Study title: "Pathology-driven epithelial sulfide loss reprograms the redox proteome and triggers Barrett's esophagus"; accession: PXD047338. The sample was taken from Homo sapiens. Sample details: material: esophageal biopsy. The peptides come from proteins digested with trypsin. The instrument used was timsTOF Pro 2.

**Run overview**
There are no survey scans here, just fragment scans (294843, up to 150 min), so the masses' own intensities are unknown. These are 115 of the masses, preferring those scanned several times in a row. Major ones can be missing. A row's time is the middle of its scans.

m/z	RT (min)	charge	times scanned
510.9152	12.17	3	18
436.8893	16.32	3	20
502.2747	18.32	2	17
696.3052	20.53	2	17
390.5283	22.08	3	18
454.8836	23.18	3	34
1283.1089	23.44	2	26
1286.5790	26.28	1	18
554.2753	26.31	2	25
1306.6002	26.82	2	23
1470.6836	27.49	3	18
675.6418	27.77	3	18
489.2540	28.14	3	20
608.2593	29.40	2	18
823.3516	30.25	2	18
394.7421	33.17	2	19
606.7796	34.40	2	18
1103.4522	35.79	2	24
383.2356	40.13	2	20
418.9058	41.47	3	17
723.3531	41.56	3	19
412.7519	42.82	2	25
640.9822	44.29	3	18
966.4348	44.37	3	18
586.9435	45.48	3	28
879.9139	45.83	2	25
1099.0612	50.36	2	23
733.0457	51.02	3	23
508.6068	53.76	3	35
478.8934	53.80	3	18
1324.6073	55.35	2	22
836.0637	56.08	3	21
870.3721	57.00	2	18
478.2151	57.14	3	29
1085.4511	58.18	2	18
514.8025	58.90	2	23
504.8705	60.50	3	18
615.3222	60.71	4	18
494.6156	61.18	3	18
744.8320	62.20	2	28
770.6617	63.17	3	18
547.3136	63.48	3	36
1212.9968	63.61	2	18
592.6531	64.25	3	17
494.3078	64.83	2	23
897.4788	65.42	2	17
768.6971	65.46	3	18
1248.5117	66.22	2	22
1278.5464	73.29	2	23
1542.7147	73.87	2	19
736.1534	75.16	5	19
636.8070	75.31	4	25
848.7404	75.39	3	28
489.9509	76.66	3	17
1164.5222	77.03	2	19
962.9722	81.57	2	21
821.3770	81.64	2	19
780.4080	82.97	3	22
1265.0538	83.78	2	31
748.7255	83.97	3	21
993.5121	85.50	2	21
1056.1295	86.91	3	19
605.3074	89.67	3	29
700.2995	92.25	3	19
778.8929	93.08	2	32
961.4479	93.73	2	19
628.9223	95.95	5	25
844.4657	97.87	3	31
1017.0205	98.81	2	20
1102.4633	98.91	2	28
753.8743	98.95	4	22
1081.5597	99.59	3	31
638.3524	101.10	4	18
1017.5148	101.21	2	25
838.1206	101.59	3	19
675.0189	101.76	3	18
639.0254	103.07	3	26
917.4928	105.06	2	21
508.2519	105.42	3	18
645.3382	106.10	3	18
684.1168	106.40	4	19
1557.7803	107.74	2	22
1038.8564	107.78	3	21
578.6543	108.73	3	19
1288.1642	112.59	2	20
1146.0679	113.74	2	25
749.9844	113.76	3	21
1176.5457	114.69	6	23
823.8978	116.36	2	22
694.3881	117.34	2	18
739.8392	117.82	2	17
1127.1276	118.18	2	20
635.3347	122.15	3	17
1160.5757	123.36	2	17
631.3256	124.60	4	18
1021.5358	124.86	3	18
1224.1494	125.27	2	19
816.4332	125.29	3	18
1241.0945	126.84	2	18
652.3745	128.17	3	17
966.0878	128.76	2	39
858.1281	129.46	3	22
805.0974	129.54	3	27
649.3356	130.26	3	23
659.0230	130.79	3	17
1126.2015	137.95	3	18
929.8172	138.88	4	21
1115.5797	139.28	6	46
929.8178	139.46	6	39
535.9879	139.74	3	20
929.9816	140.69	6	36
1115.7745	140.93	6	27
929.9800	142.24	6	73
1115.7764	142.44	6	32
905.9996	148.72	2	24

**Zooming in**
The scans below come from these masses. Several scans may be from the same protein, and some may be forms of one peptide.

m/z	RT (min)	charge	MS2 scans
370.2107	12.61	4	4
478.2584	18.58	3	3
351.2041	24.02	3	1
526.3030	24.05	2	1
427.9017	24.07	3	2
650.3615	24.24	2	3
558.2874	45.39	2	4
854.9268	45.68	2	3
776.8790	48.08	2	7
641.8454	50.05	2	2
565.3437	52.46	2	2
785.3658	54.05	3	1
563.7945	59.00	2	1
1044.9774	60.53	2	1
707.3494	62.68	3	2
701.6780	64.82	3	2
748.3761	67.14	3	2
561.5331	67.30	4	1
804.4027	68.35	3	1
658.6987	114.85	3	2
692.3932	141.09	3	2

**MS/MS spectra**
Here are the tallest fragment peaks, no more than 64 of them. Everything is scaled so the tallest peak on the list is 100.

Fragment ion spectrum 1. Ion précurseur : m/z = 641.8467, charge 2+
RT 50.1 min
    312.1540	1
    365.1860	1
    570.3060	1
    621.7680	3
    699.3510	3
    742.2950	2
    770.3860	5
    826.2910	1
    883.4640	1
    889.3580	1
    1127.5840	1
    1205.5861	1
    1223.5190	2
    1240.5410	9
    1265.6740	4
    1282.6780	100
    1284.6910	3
Marked peaks: 312.1540 is b3, 365.1860 is b4-18, 570.3060 is y4-17, 699.3510 is y5-17, 770.3860 is y6-17, 883.4640 is y7-17, 1282.6780 is p
Call: [-17.0265]-QLSALAEQQRR (60%)
Protein: Envoplakin (EVPL, Q92817) (or a close relative), if the peptide is right

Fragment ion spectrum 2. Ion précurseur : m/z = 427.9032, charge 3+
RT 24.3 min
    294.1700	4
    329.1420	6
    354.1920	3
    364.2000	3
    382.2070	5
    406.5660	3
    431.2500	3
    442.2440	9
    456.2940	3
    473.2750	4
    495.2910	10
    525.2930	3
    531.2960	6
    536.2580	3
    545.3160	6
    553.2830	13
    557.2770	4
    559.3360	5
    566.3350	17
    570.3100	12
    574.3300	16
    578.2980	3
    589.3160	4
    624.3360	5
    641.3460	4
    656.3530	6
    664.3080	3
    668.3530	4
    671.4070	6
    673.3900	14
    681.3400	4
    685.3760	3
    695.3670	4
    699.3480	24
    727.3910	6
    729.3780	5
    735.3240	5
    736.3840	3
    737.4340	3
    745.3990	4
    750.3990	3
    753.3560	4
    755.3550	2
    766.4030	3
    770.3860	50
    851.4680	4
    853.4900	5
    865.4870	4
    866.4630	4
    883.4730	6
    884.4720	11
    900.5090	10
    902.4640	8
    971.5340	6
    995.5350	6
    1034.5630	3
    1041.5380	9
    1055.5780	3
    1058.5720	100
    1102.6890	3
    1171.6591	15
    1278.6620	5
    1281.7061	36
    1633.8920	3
Marked peaks: no ion series assigned
Call: no confident match

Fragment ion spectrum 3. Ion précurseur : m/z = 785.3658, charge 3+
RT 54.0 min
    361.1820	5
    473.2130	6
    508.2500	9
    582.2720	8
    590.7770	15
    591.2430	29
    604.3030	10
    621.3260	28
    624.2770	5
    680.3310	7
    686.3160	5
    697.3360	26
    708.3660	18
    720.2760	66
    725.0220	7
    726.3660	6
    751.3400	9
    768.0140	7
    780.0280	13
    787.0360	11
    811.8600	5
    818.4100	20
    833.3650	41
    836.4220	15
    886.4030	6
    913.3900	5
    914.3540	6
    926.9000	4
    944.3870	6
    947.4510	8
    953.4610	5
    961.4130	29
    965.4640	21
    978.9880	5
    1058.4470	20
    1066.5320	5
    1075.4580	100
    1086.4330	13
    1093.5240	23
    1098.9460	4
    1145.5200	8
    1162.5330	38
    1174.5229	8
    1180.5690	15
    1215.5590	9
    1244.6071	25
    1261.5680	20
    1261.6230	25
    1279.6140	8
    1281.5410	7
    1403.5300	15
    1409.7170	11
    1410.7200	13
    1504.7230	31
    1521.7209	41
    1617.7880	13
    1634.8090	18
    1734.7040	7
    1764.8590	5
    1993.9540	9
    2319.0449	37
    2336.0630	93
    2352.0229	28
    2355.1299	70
Marked peaks: 361.1820 is y3, 508.2500 is b4, 582.2720 is b10-17(2+), 590.7770 is b10(2+), 591.2430 is y5, 604.3030 is b5-17, 621.3260 is b5, 686.3160 is y12-18(2+), 697.3360 is b12(2+), 708.3660 is b6, 720.2760 is y6, 818.4100 is b7-18, 833.3650 is y7, 836.4220 is b7, 944.3870 is y8-17, 947.4510 is b8-18, 961.4130 is y8, 965.4640 is b8, 1058.4470 is y9-17, 1075.4580 is y9, 1093.5240 is b9, 1162.5330 is b10-18, 1174.5229 is y10, 1180.5690 is b10, 1261.5680 is y11, 1261.6230 is b11-18, 1279.6140 is b11, 1521.7209 is b13, 1617.7880 is b14-17, 1634.8090 is b14
Call: QHELLSQEQSVNQLEDDGER (98%)
Protein: Envoplakin (EVPL, Q92817)

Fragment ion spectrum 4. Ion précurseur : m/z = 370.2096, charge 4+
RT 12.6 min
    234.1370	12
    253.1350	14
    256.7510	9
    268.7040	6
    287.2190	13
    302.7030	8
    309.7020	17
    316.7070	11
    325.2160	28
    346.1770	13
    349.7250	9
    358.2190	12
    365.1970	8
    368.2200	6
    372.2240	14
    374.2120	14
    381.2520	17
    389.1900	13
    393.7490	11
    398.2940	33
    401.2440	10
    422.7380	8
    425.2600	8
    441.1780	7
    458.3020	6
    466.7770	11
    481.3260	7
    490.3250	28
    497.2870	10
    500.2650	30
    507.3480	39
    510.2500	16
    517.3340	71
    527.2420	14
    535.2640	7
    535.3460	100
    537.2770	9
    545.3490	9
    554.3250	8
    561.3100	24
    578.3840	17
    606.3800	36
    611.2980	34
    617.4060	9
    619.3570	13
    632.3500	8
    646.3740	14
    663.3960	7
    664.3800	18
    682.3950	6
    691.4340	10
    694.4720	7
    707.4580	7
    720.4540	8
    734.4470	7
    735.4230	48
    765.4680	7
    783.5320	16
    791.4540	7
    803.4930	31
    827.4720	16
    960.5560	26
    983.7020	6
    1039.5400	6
Marked peaks: 316.7070 is b5(2+), 372.2240 is b6-17(2+), 398.2940 is b3, 500.2650 is y4-18, 507.3480 is a4, 517.3340 is b4-18, 535.3460 is b4, 960.5560 is b8
Call: RLKHPQAEEIEK (75%)
Protein: Envoplakin (EVPL, Q92817), if the peptide is right

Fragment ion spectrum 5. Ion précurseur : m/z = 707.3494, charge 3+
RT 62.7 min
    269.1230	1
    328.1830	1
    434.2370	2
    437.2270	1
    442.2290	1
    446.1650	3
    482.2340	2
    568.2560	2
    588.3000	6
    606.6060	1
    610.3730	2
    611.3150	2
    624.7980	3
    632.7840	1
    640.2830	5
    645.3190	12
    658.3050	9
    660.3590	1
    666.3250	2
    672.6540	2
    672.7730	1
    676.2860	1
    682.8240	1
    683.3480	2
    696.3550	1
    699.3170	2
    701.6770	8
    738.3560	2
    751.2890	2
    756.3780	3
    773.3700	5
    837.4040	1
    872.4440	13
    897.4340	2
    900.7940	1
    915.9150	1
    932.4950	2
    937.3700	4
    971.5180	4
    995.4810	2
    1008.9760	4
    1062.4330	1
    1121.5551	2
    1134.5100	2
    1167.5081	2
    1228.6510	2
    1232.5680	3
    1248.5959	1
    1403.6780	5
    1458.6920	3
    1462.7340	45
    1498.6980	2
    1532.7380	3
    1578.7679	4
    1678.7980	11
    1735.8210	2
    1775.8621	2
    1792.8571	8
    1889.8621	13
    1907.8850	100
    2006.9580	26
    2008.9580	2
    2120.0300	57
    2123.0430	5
Marked peaks: 269.1230 is internal-GPGG, 328.1830 is b3, 442.2290 is b4, 482.2340 is b9(2+), 588.3000 is y6, 624.7980 is b11(2+), 640.2830 is b6-18, 645.3190 is y7, 658.3050 is b6, 683.3480 is y13(2+), 701.6770 is p-17(3+), 738.3560 is b13(2+), 773.3700 is y8, 872.4440 is y9, 971.5180 is y10, 995.4810 is y19-17(2+), 1228.6510 is y12, 1248.5959 is b11, 1458.6920 is b13-17, 1462.7340 is y14, 1532.7380 is b14, 1678.7980 is y16, 1775.8621 is y17-17, 1792.8571 is y17, 1889.8621 is y18-18, 1907.8850 is y18, 2006.9580 is y19, 2120.0300 is p
Call: LVDNTDPHAWVVQGPGGETK (99%)
Protein: Envoplakin (EVPL, Q92817)

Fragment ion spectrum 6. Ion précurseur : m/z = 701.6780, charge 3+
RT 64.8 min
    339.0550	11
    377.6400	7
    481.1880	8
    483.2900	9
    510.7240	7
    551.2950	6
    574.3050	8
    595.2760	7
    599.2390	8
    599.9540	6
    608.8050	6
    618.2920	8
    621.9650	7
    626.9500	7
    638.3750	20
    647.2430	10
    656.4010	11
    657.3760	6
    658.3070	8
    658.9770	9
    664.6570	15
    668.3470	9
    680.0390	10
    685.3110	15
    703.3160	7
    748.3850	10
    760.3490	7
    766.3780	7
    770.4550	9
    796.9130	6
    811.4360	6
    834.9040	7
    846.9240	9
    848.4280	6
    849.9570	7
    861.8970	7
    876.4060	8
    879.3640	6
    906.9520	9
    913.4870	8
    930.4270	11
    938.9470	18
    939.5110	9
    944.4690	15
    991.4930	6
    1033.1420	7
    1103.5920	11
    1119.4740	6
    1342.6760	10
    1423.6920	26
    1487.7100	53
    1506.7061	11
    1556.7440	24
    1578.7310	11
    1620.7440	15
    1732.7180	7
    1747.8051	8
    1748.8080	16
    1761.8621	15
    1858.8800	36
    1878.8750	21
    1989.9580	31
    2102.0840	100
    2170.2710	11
Marked peaks: 483.2900 is b4, 551.2950 is y10(2+), 608.8050 is y11(2+), 638.3750 is y6-17, 930.4270 is y16-17(2+), 938.9470 is y16(2+), 1487.7100 is y13-18, 1556.7440 is y14-64, 1620.7440 is y14, 1748.8080 is y15, 1858.8800 is y16-18, 1989.9580 is y17
Call: ILQQDW[+15.9949]SDLM[+15.9949]ADPAGVRR (35%)
Protein: Envoplakin (EVPL, Q92817) (or a close relative), if the peptide is right

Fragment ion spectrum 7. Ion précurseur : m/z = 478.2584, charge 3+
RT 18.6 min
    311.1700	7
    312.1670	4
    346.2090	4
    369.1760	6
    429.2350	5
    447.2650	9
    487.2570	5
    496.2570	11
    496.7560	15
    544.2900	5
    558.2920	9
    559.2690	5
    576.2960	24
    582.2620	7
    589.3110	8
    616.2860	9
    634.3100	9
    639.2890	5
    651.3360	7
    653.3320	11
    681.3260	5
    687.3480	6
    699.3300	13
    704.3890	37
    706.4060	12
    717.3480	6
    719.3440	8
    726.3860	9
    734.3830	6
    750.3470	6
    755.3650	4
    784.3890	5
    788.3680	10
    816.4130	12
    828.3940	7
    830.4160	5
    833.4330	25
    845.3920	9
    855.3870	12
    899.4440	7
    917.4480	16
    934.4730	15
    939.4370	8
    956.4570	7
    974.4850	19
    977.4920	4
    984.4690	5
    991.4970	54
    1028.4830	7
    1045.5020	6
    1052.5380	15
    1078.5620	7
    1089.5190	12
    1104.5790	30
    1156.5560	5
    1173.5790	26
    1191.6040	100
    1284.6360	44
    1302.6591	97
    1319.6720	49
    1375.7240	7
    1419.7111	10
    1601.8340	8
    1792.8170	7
Marked peaks: 311.1700 is b3-18, 346.2090 is y3, 429.2350 is b8(2+), 447.2650 is y4, 487.2570 is y9-18(2+), 496.2570 is y9(2+), 544.2900 is b10(2+), 558.2920 is y5-18, 559.2690 is y5-17, 576.2960 is y5, 651.3360 is y12-18(2+), 704.3890 is y6, 816.4130 is y7-17, 833.4330 is y7, 917.4480 is y8-17, 934.4730 is y8, 974.4850 is y9-17, 991.4970 is y9, 1104.5790 is y10, 1191.6040 is y11, 1302.6591 is y12-17, 1319.6720 is y12
Call: LQSLGTEKETAQK (99%)
Protein: Envoplakin (EVPL, Q92817)

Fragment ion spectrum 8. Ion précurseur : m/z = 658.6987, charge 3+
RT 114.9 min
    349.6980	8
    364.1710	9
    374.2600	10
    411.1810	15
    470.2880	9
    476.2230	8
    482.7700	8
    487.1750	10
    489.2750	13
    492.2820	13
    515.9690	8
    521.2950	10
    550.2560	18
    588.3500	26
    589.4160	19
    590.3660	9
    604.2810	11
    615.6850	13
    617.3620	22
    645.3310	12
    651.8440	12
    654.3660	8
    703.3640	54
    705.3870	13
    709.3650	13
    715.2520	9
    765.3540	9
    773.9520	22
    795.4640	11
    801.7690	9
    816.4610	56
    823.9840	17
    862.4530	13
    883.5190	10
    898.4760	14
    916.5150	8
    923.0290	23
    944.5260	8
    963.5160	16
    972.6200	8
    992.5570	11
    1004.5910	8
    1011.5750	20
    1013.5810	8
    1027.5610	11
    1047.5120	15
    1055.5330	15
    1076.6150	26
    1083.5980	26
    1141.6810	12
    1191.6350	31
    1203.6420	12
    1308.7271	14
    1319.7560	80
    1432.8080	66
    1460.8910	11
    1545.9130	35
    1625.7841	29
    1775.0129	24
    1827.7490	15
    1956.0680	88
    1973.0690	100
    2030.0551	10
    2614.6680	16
Marked peaks: 411.1810 is b4-18, 489.2750 is y4, 588.3500 is y5, 615.6850 is y16(3+), 651.8440 is y11-17(2+), 703.3640 is y6, 816.4610 is y7, 898.4760 is b8, 923.0290 is y16(2+), 963.5160 is y8, 1011.5750 is b9, 1076.6150 is y9, 1191.6350 is y10, 1319.7560 is y11, 1432.8080 is y12, 1545.9130 is y13
Call: EAEVLLKDLFLDVDKAR (99%)
Protein: Envoplakin (EVPL, Q92817) (or a close relative)

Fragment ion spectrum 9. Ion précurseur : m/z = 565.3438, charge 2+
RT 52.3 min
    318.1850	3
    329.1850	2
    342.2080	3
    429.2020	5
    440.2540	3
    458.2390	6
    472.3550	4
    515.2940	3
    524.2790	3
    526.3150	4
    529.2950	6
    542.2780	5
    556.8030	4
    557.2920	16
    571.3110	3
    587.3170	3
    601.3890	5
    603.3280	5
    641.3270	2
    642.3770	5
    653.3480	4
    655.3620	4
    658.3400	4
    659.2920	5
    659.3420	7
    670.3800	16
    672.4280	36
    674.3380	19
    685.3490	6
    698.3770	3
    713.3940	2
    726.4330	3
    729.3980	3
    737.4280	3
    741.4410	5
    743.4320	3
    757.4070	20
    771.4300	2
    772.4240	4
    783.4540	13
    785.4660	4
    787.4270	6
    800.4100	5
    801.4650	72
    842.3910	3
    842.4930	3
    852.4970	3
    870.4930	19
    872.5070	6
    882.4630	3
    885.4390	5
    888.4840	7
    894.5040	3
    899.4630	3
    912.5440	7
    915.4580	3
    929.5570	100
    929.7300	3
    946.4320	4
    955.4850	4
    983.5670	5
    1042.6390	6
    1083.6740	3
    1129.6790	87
Marked peaks: 440.2540 is b4-18, 472.3550 is y4, 529.2950 is b5, 601.3890 is y5, 658.3400 is b6, 672.4280 is y6, 757.4070 is b7, 783.4540 is y7-18, 801.4650 is y7, 842.4930 is a8, 852.4970 is b8-18, 870.4930 is b8, 912.5440 is y8-17, 929.5570 is y8, 983.5670 is b9, 1042.6390 is y9, 1129.6790 is p
Call: SLKEAEVLLK (99%)
Protein: Envoplakin (EVPL, Q92817) (or a close relative)

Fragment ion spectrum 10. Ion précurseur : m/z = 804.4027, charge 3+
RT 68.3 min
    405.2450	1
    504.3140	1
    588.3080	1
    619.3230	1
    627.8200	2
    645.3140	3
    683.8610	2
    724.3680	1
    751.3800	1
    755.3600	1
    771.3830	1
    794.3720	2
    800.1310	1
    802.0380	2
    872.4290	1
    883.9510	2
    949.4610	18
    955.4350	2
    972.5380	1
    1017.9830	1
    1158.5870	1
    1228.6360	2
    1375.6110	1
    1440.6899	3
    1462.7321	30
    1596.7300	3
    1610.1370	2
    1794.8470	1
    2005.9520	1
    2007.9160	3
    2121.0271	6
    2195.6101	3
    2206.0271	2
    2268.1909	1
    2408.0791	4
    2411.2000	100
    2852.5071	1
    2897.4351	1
Compared with scan 5, this peptide measures about 291.16 Da heavier. The peaks in common include that scan's y6, y7, y12 and y14. Shifted by that mass, divided by the ion's charge: scan 5's b6 to 949.4610 (b8 here), b9(2+) to 627.8200 (b11(2+) here), b13(2+) to 883.9510 (b15(2+) here).
Marked peaks: 405.2450 is b3, 504.3140 is b4, 588.3080 is y6, 627.8200 is b11(2+), 645.3140 is y7, 755.3600 is y8-18, 883.9510 is b15(2+), 949.4610 is b8, 1228.6360 is y12, 1440.6899 is b12, 1462.7321 is y14, 2411.2000 is p
Call: YKLVDNTDPHAWVVQGPGGETK (90%)
Protein: Envoplakin (EVPL, Q92817)

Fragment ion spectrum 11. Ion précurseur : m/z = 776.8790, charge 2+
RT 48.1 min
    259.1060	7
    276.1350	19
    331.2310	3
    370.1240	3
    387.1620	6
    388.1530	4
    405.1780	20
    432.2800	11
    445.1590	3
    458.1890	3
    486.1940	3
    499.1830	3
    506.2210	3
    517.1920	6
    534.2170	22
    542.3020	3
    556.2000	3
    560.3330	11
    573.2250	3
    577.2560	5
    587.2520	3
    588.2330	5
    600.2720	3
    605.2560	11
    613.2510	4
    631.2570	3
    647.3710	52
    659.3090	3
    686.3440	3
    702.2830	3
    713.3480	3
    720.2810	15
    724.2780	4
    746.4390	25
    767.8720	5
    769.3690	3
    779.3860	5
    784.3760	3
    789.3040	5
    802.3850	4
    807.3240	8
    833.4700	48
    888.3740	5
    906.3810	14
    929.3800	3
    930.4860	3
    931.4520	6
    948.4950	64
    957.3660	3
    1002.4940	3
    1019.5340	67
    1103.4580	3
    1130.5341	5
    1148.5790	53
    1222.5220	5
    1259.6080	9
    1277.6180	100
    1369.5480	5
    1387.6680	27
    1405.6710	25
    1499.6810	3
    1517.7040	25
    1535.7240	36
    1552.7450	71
Marked peaks: 259.1060 is b2-17, 276.1350 is b2, 331.2310 is y3, 387.1620 is b3-18, 388.1530 is b3-17, 405.1780 is b3, 432.2800 is y4, 458.1890 is internal-QEEA, 506.2210 is a4, 517.1920 is b4-17, 534.2170 is b4, 560.3330 is y5, 577.2560 is a5, 587.2520 is b5-18, 588.2330 is b5-17, 605.2560 is b5, 647.3710 is y6, 720.2810 is b6, 746.4390 is y7, 767.8720 is p-18(2+), 789.3040 is b7-18, 833.4700 is y8, 888.3740 is b8-18, 906.3810 is b8, 930.4860 is y9-18, 948.4950 is y9, 1019.5340 is y10, 1103.4580 is b10-18, 1148.5790 is y11, 1222.5220 is b11, 1259.6080 is y12-18, 1277.6180 is y12, 1387.6680 is y13-18, 1405.6710 is y13, 1552.7450 is p
Call: FQEEADSVSQTLAK (99%)
Protein: Envoplakin (EVPL, Q92817)

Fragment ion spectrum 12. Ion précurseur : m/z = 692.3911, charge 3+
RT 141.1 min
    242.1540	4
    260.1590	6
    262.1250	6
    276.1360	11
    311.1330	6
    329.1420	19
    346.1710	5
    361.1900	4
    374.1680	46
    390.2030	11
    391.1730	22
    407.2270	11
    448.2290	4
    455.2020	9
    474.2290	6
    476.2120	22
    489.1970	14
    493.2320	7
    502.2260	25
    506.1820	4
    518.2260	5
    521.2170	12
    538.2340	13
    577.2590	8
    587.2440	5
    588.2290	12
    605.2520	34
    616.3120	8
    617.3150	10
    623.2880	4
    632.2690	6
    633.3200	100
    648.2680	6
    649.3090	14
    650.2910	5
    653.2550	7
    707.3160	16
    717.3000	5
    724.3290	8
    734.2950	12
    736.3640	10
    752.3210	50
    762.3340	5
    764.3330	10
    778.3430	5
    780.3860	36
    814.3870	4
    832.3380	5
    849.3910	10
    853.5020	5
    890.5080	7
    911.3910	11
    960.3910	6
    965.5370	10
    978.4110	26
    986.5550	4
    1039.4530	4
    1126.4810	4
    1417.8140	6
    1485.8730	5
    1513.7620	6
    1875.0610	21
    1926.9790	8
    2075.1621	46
Marked peaks: 1417.8140 is y12, 1875.0610 is y16, 2075.1621 is p
Call: SLKEAEVLLKDLFLDVDK (60%) / VLNRSLFTGLRSITHFGR at M+1 (10%)
The fragments do not clearly separate these candidates.
Protein: Envoplakin (EVPL, Q92817) (or a close relative), if the peptide is right
Probable co-eluting peptide: DVNFEFPEFQL, charge 2, m/z 692.82; its peaks: 260.1590 is y2, 407.2270 is y3, 476.2120 is b4, 605.2520 is b5, 633.3200 is y5, 752.3210 is b6

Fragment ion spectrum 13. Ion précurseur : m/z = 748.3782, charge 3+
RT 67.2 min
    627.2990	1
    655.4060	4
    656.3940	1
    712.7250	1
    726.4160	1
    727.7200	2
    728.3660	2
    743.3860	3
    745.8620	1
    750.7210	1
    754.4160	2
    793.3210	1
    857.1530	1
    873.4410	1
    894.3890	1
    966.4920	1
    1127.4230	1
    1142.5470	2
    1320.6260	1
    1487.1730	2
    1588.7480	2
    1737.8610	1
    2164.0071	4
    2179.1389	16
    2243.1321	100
Marked peaks: 655.4060 is y6, 728.3660 is b12-18(2+), 754.4160 is b6, 1142.5470 is b9, 1588.7480 is b13, 2243.1321 is p
Call: RILQQDWSDLM[+15.9949]ADPAGVRR (60%)
Protein: Envoplakin (EVPL, Q92817) (or a close relative), if the peptide is right

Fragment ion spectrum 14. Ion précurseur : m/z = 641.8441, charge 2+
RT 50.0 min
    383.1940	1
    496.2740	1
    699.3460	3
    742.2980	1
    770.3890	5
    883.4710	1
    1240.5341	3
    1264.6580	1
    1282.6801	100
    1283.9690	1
Marked peaks: 383.1940 is b4, 496.2740 is b5, 699.3460 is y5-17, 770.3890 is y6-17, 883.4710 is y7-17, 1282.6801 is p
Call: [-17.0265]-QLSALAEQQRR (60%)
Protein: Envoplakin (EVPL, Q92817) (or a close relative), if the peptide is right

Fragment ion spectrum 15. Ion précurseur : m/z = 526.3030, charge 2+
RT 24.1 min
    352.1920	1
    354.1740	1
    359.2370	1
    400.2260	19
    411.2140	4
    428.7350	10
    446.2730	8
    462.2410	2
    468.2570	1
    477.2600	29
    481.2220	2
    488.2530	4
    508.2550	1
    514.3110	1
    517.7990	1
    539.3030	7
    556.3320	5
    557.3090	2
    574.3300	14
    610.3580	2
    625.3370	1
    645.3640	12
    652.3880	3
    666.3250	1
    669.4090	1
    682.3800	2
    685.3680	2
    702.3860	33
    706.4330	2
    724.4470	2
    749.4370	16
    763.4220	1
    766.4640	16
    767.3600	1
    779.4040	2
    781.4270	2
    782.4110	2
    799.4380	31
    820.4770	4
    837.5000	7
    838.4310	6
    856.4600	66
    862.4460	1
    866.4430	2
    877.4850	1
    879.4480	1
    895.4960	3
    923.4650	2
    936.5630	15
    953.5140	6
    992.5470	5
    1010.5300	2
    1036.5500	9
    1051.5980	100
Marked peaks: 539.3030 is y4-17, 556.3320 is y4, 652.3880 is y5-17, 669.4090 is y5, 749.4370 is y6-17, 766.4640 is y6, 820.4770 is y7-17, 837.5000 is y7, 877.4850 is b8, 936.5630 is y8, 1051.5980 is p
Call: DVAPLPQRR (99%)
Protein: Envoplakin (EVPL, Q92817)

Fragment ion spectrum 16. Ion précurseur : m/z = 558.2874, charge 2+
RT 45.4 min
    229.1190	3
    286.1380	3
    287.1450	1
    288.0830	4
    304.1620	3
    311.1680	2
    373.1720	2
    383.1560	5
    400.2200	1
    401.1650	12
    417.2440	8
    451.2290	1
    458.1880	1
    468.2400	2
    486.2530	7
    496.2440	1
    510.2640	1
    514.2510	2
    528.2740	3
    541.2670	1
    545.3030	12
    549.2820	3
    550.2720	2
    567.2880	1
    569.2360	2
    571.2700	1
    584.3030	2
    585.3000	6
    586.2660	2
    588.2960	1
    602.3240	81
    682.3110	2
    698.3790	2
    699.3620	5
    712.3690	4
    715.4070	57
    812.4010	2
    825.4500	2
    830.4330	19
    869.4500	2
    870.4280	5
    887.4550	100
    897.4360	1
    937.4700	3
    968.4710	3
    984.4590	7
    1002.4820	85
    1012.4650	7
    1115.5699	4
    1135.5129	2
Marked peaks: 229.1190 is b2, 286.1380 is b3, 288.0830 is internal-DGD, 304.1620 is y2, 373.1720 is a4, 383.1560 is b4-18, 400.2200 is y3-17, 401.1650 is b4, 417.2440 is y3, 486.2530 is a5, 514.2510 is b5, 528.2740 is y4-17, 545.3030 is y4, 549.2820 is p-18(2+), 571.2700 is b6, 585.3000 is y5-17, 602.3240 is y5, 698.3790 is y6-17, 715.4070 is y6, 830.4330 is y7, 869.4500 is y8-18, 870.4280 is y8-17, 887.4550 is y8, 1002.4820 is y9, 1115.5699 is p
Call: LDGDLGQIER (99%)
Protein: Envoplakin (EVPL, Q92817)

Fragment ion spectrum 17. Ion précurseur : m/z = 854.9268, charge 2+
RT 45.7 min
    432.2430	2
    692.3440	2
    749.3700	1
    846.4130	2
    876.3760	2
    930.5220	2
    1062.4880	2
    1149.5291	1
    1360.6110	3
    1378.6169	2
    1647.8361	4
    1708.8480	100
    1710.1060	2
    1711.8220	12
Relative to scan 11, this peptide measures about 156.10 Da heavier. Moved by the same mass: that scan's b6 to 876.3760 (b7 here), b8 to 1062.4880 (b9 here), b11 to 1378.6169 (b12 here).
Marked peaks: 432.2430 is b3, 846.4130 is p-17(2+), 876.3760 is b7, 1062.4880 is b9, 1149.5291 is b10, 1360.6110 is b12-18, 1378.6169 is b12, 1708.8480 is p
Call: RFQEEADSVSQTLAK (90%)
Protein: Envoplakin (EVPL, Q92817)

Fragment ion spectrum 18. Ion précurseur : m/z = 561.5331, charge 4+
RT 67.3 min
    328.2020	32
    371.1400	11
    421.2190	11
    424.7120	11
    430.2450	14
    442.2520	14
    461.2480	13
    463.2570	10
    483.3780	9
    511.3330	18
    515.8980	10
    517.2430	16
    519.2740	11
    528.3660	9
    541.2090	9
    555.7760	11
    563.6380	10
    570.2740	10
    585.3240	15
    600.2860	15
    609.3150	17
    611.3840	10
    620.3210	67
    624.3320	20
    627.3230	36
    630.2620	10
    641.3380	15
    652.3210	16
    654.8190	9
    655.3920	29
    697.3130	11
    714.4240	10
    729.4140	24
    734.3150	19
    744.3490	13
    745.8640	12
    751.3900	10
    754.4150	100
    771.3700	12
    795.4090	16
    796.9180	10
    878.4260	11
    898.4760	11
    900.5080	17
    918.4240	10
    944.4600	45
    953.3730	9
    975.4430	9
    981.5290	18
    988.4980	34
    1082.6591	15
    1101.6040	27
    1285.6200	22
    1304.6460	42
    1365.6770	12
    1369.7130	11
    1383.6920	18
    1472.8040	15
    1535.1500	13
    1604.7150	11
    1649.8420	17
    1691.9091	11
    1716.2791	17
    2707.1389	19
Marked peaks: 328.2020 is y6(2+), 511.3330 is b4, 600.2860 is y11-17(2+), 620.3210 is y12-64(2+), 652.3210 is y12(2+), 655.3920 is y6, 754.4150 is b6, 988.4980 is y9, 1285.6200 is y12-18
Call: RILQQDWSDLM[+15.9949]ADPAGVRR (90%)
Protein: Envoplakin (EVPL, Q92817) (or a close relative)

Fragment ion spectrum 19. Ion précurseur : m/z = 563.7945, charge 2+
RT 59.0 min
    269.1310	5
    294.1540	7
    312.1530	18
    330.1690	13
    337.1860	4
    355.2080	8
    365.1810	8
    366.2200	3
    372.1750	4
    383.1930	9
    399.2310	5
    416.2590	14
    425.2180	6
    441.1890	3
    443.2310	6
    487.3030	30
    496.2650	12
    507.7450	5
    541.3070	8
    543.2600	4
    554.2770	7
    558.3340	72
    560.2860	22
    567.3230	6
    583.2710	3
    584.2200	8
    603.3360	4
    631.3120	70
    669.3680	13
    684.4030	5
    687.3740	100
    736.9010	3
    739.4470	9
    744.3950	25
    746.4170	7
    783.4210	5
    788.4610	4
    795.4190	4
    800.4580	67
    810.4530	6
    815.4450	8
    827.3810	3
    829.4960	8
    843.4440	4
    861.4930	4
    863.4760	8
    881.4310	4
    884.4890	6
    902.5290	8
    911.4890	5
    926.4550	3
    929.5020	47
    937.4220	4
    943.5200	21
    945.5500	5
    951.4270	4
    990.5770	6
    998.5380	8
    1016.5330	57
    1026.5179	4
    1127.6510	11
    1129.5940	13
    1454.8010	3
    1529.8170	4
Marked peaks: 312.1530 is b3, 365.1810 is b4-18, 383.1930 is b4, 443.2310 is y8-17(2+), 543.2600 is y4-17, 560.2860 is y4, 567.3230 is b6, 631.3120 is y5, 744.3950 is y6, 815.4450 is y7, 998.5380 is y9-17
Call: [-17.0265]-QLSALAEQQR (90%)
Protein: Envoplakin (EVPL, Q92817) (or a close relative)

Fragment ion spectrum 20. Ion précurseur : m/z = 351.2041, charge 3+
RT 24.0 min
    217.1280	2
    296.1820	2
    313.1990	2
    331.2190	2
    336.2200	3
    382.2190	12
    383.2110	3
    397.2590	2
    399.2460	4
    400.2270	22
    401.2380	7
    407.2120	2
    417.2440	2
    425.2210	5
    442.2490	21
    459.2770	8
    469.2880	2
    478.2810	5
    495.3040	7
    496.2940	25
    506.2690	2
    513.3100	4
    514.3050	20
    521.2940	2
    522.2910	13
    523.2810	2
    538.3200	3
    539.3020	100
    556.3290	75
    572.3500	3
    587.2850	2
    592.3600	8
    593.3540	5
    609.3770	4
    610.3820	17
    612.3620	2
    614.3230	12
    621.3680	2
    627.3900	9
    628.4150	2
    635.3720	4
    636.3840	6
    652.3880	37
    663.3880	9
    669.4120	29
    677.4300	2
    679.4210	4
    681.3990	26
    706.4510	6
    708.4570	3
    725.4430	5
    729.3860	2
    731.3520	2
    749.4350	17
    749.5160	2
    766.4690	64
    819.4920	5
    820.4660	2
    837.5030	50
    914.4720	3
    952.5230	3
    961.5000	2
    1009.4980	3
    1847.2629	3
The same neutral mass as scan 15, at another charge and at about the same time. The peaks in common include that scan's y4, y5, y6 and y7.
Marked peaks: 331.2190 is y2, 382.2190 is internal-PQR, 442.2490 is y3-17, 459.2770 is y3, 495.3040 is internal-LPQR, 538.3200 is y4-18, 539.3020 is y4-17, 556.3290 is y4, 652.3880 is y5-17, 669.4120 is y5, 749.4350 is y6-17, 766.4690 is y6, 837.5030 is y7
Call: DVAPLPQRR (99%)
Protein: Envoplakin (EVPL, Q92817)

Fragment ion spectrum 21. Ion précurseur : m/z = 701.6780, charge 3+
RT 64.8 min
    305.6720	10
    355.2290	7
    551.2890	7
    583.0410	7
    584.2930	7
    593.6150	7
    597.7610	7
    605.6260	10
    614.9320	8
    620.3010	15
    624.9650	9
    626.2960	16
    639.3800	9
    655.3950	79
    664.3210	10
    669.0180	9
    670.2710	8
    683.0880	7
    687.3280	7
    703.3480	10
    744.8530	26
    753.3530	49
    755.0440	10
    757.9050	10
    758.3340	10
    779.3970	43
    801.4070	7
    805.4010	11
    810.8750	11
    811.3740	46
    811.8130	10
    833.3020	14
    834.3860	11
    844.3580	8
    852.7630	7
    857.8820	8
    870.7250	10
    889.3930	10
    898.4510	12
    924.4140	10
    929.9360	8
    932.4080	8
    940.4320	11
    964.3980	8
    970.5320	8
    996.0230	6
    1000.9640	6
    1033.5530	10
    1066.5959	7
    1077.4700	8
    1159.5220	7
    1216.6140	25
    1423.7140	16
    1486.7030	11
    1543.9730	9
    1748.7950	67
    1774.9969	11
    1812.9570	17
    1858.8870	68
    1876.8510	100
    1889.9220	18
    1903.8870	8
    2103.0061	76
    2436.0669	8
Marked peaks: 355.2290 is b3, 551.2890 is y10(2+), 655.3950 is y6, 744.8530 is y13-17(2+), 753.3530 is y13(2+), 810.8750 is y14(2+), 929.9360 is y16-18(2+), 1216.6140 is y11, 1748.7950 is y15, 1858.8870 is y16-18, 1876.8510 is y16, 2103.0061 is p
Call: ILQQDW[+15.9949]SDLM[+15.9949]ADPAGVRR (40%)
Protein: Envoplakin (EVPL, Q92817) (or a close relative), if the peptide is right

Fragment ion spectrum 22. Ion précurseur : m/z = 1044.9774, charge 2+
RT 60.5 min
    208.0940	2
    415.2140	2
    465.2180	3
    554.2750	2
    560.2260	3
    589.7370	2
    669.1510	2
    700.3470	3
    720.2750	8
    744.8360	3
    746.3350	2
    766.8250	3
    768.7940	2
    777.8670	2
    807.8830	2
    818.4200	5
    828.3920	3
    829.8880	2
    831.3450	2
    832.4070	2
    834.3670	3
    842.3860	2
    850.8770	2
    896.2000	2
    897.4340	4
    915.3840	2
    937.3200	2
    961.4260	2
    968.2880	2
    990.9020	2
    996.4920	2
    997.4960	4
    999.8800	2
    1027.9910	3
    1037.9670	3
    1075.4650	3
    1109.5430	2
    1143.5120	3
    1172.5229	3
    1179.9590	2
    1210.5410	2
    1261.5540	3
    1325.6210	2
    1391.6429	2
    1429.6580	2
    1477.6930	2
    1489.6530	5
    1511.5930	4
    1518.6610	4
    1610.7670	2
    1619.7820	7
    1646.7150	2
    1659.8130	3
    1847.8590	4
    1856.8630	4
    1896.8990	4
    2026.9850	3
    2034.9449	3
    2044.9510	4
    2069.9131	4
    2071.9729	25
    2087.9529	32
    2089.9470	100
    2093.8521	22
Relative to scan 3, the neutral mass is about 265.14 Da lighter. Recurring here: scan 3's y6, y8, y9 and y11. Moved by the same mass: scan 3's b9 to 828.3920 (b7 here).
Marked peaks: 554.2750 is b5-17, 700.3470 is b6, 720.2750 is y6, 828.3920 is b7, 897.4340 is b8-18, 961.4260 is y8, 996.4920 is b9-18, 1075.4650 is y9, 1261.5540 is y11, 1518.6610 is y13, 1646.7150 is y14
Call: ELLSQEQSVNQLEDDGER (90%)
Protein: Envoplakin (EVPL, Q92817)

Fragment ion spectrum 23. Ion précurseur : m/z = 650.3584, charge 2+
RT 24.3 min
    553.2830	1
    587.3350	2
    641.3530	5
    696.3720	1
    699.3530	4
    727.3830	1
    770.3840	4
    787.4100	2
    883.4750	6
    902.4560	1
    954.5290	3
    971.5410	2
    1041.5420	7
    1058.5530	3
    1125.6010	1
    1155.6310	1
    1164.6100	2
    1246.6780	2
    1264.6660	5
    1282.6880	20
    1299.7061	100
Marked peaks: 587.3350 is y4, 641.3530 is p-18(2+), 699.3530 is y5-17, 770.3840 is y6-17, 787.4100 is y6, 883.4750 is y7-17, 954.5290 is y8-17, 971.5410 is y8, 1041.5420 is y9-17, 1058.5530 is y9, 1125.6010 is b10, 1299.7061 is p
Call: QLSALAEQQRR (99%)
Protein: Envoplakin (EVPL, Q92817) (or a close relative)

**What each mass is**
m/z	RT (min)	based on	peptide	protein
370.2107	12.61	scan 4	RLKHPQAEEIEK (uncertain)	EVPL, if the peptide is right
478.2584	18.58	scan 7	LQSLGTEKETAQK	EVPL
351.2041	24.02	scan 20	DVAPLPQRR	EVPL
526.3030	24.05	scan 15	DVAPLPQRR	EVPL
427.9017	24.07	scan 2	unlabelled	-
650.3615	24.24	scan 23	QLSALAEQQRR	EVPL (or a close relative)
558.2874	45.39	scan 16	LDGDLGQIER	EVPL
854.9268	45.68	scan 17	RFQEEADSVSQTLAK	EVPL
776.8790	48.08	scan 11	FQEEADSVSQTLAK	EVPL
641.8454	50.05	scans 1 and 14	[-17.0265]-QLSALAEQQRR (uncertain)	EVPL (or a close relative), if the peptide is right
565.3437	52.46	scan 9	SLKEAEVLLK	EVPL (or a close relative)
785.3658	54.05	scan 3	QHELLSQEQSVNQLEDDGER	EVPL
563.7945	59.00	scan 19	[-17.0265]-QLSALAEQQR	EVPL (or a close relative)
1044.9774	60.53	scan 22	ELLSQEQSVNQLEDDGER	EVPL
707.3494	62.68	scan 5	LVDNTDPHAWVVQGPGGETK	EVPL
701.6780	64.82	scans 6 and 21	ILQQDW[+15.9949]SDLM[+15.9949]ADPAGVRR (only a guess)	EVPL (or a close relative), if the peptide is right
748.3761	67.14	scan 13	RILQQDWSDLM[+15.9949]ADPAGVRR (uncertain)	EVPL (or a close relative), if the peptide is right
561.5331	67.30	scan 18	RILQQDWSDLM[+15.9949]ADPAGVRR	EVPL (or a close relative)
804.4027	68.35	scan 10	YKLVDNTDPHAWVVQGPGGETK	EVPL
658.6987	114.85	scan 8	EAEVLLKDLFLDVDKAR	EVPL (or a close relative)
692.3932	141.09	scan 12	SLKEAEVLLKDLFLDVDK (uncertain)	EVPL (or a close relative), if the peptide is right

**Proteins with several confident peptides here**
- Scans 3, 5, 7, 8, 9, 10, 11, 15, 16, 17, 18, 19, 20, 22 and 23: 14 peptides of Envoplakin (EVPL, Q92817). These scans cover residues 86-105, 238-266, 273-292, 337-351, 401-409, 437-458, 534-543 and 576-588 of its 2033 residues. 5 of the peptides could also come from a close relative. Scans 1, 4, 6, 12, 13, 14 and 21 may belong here too.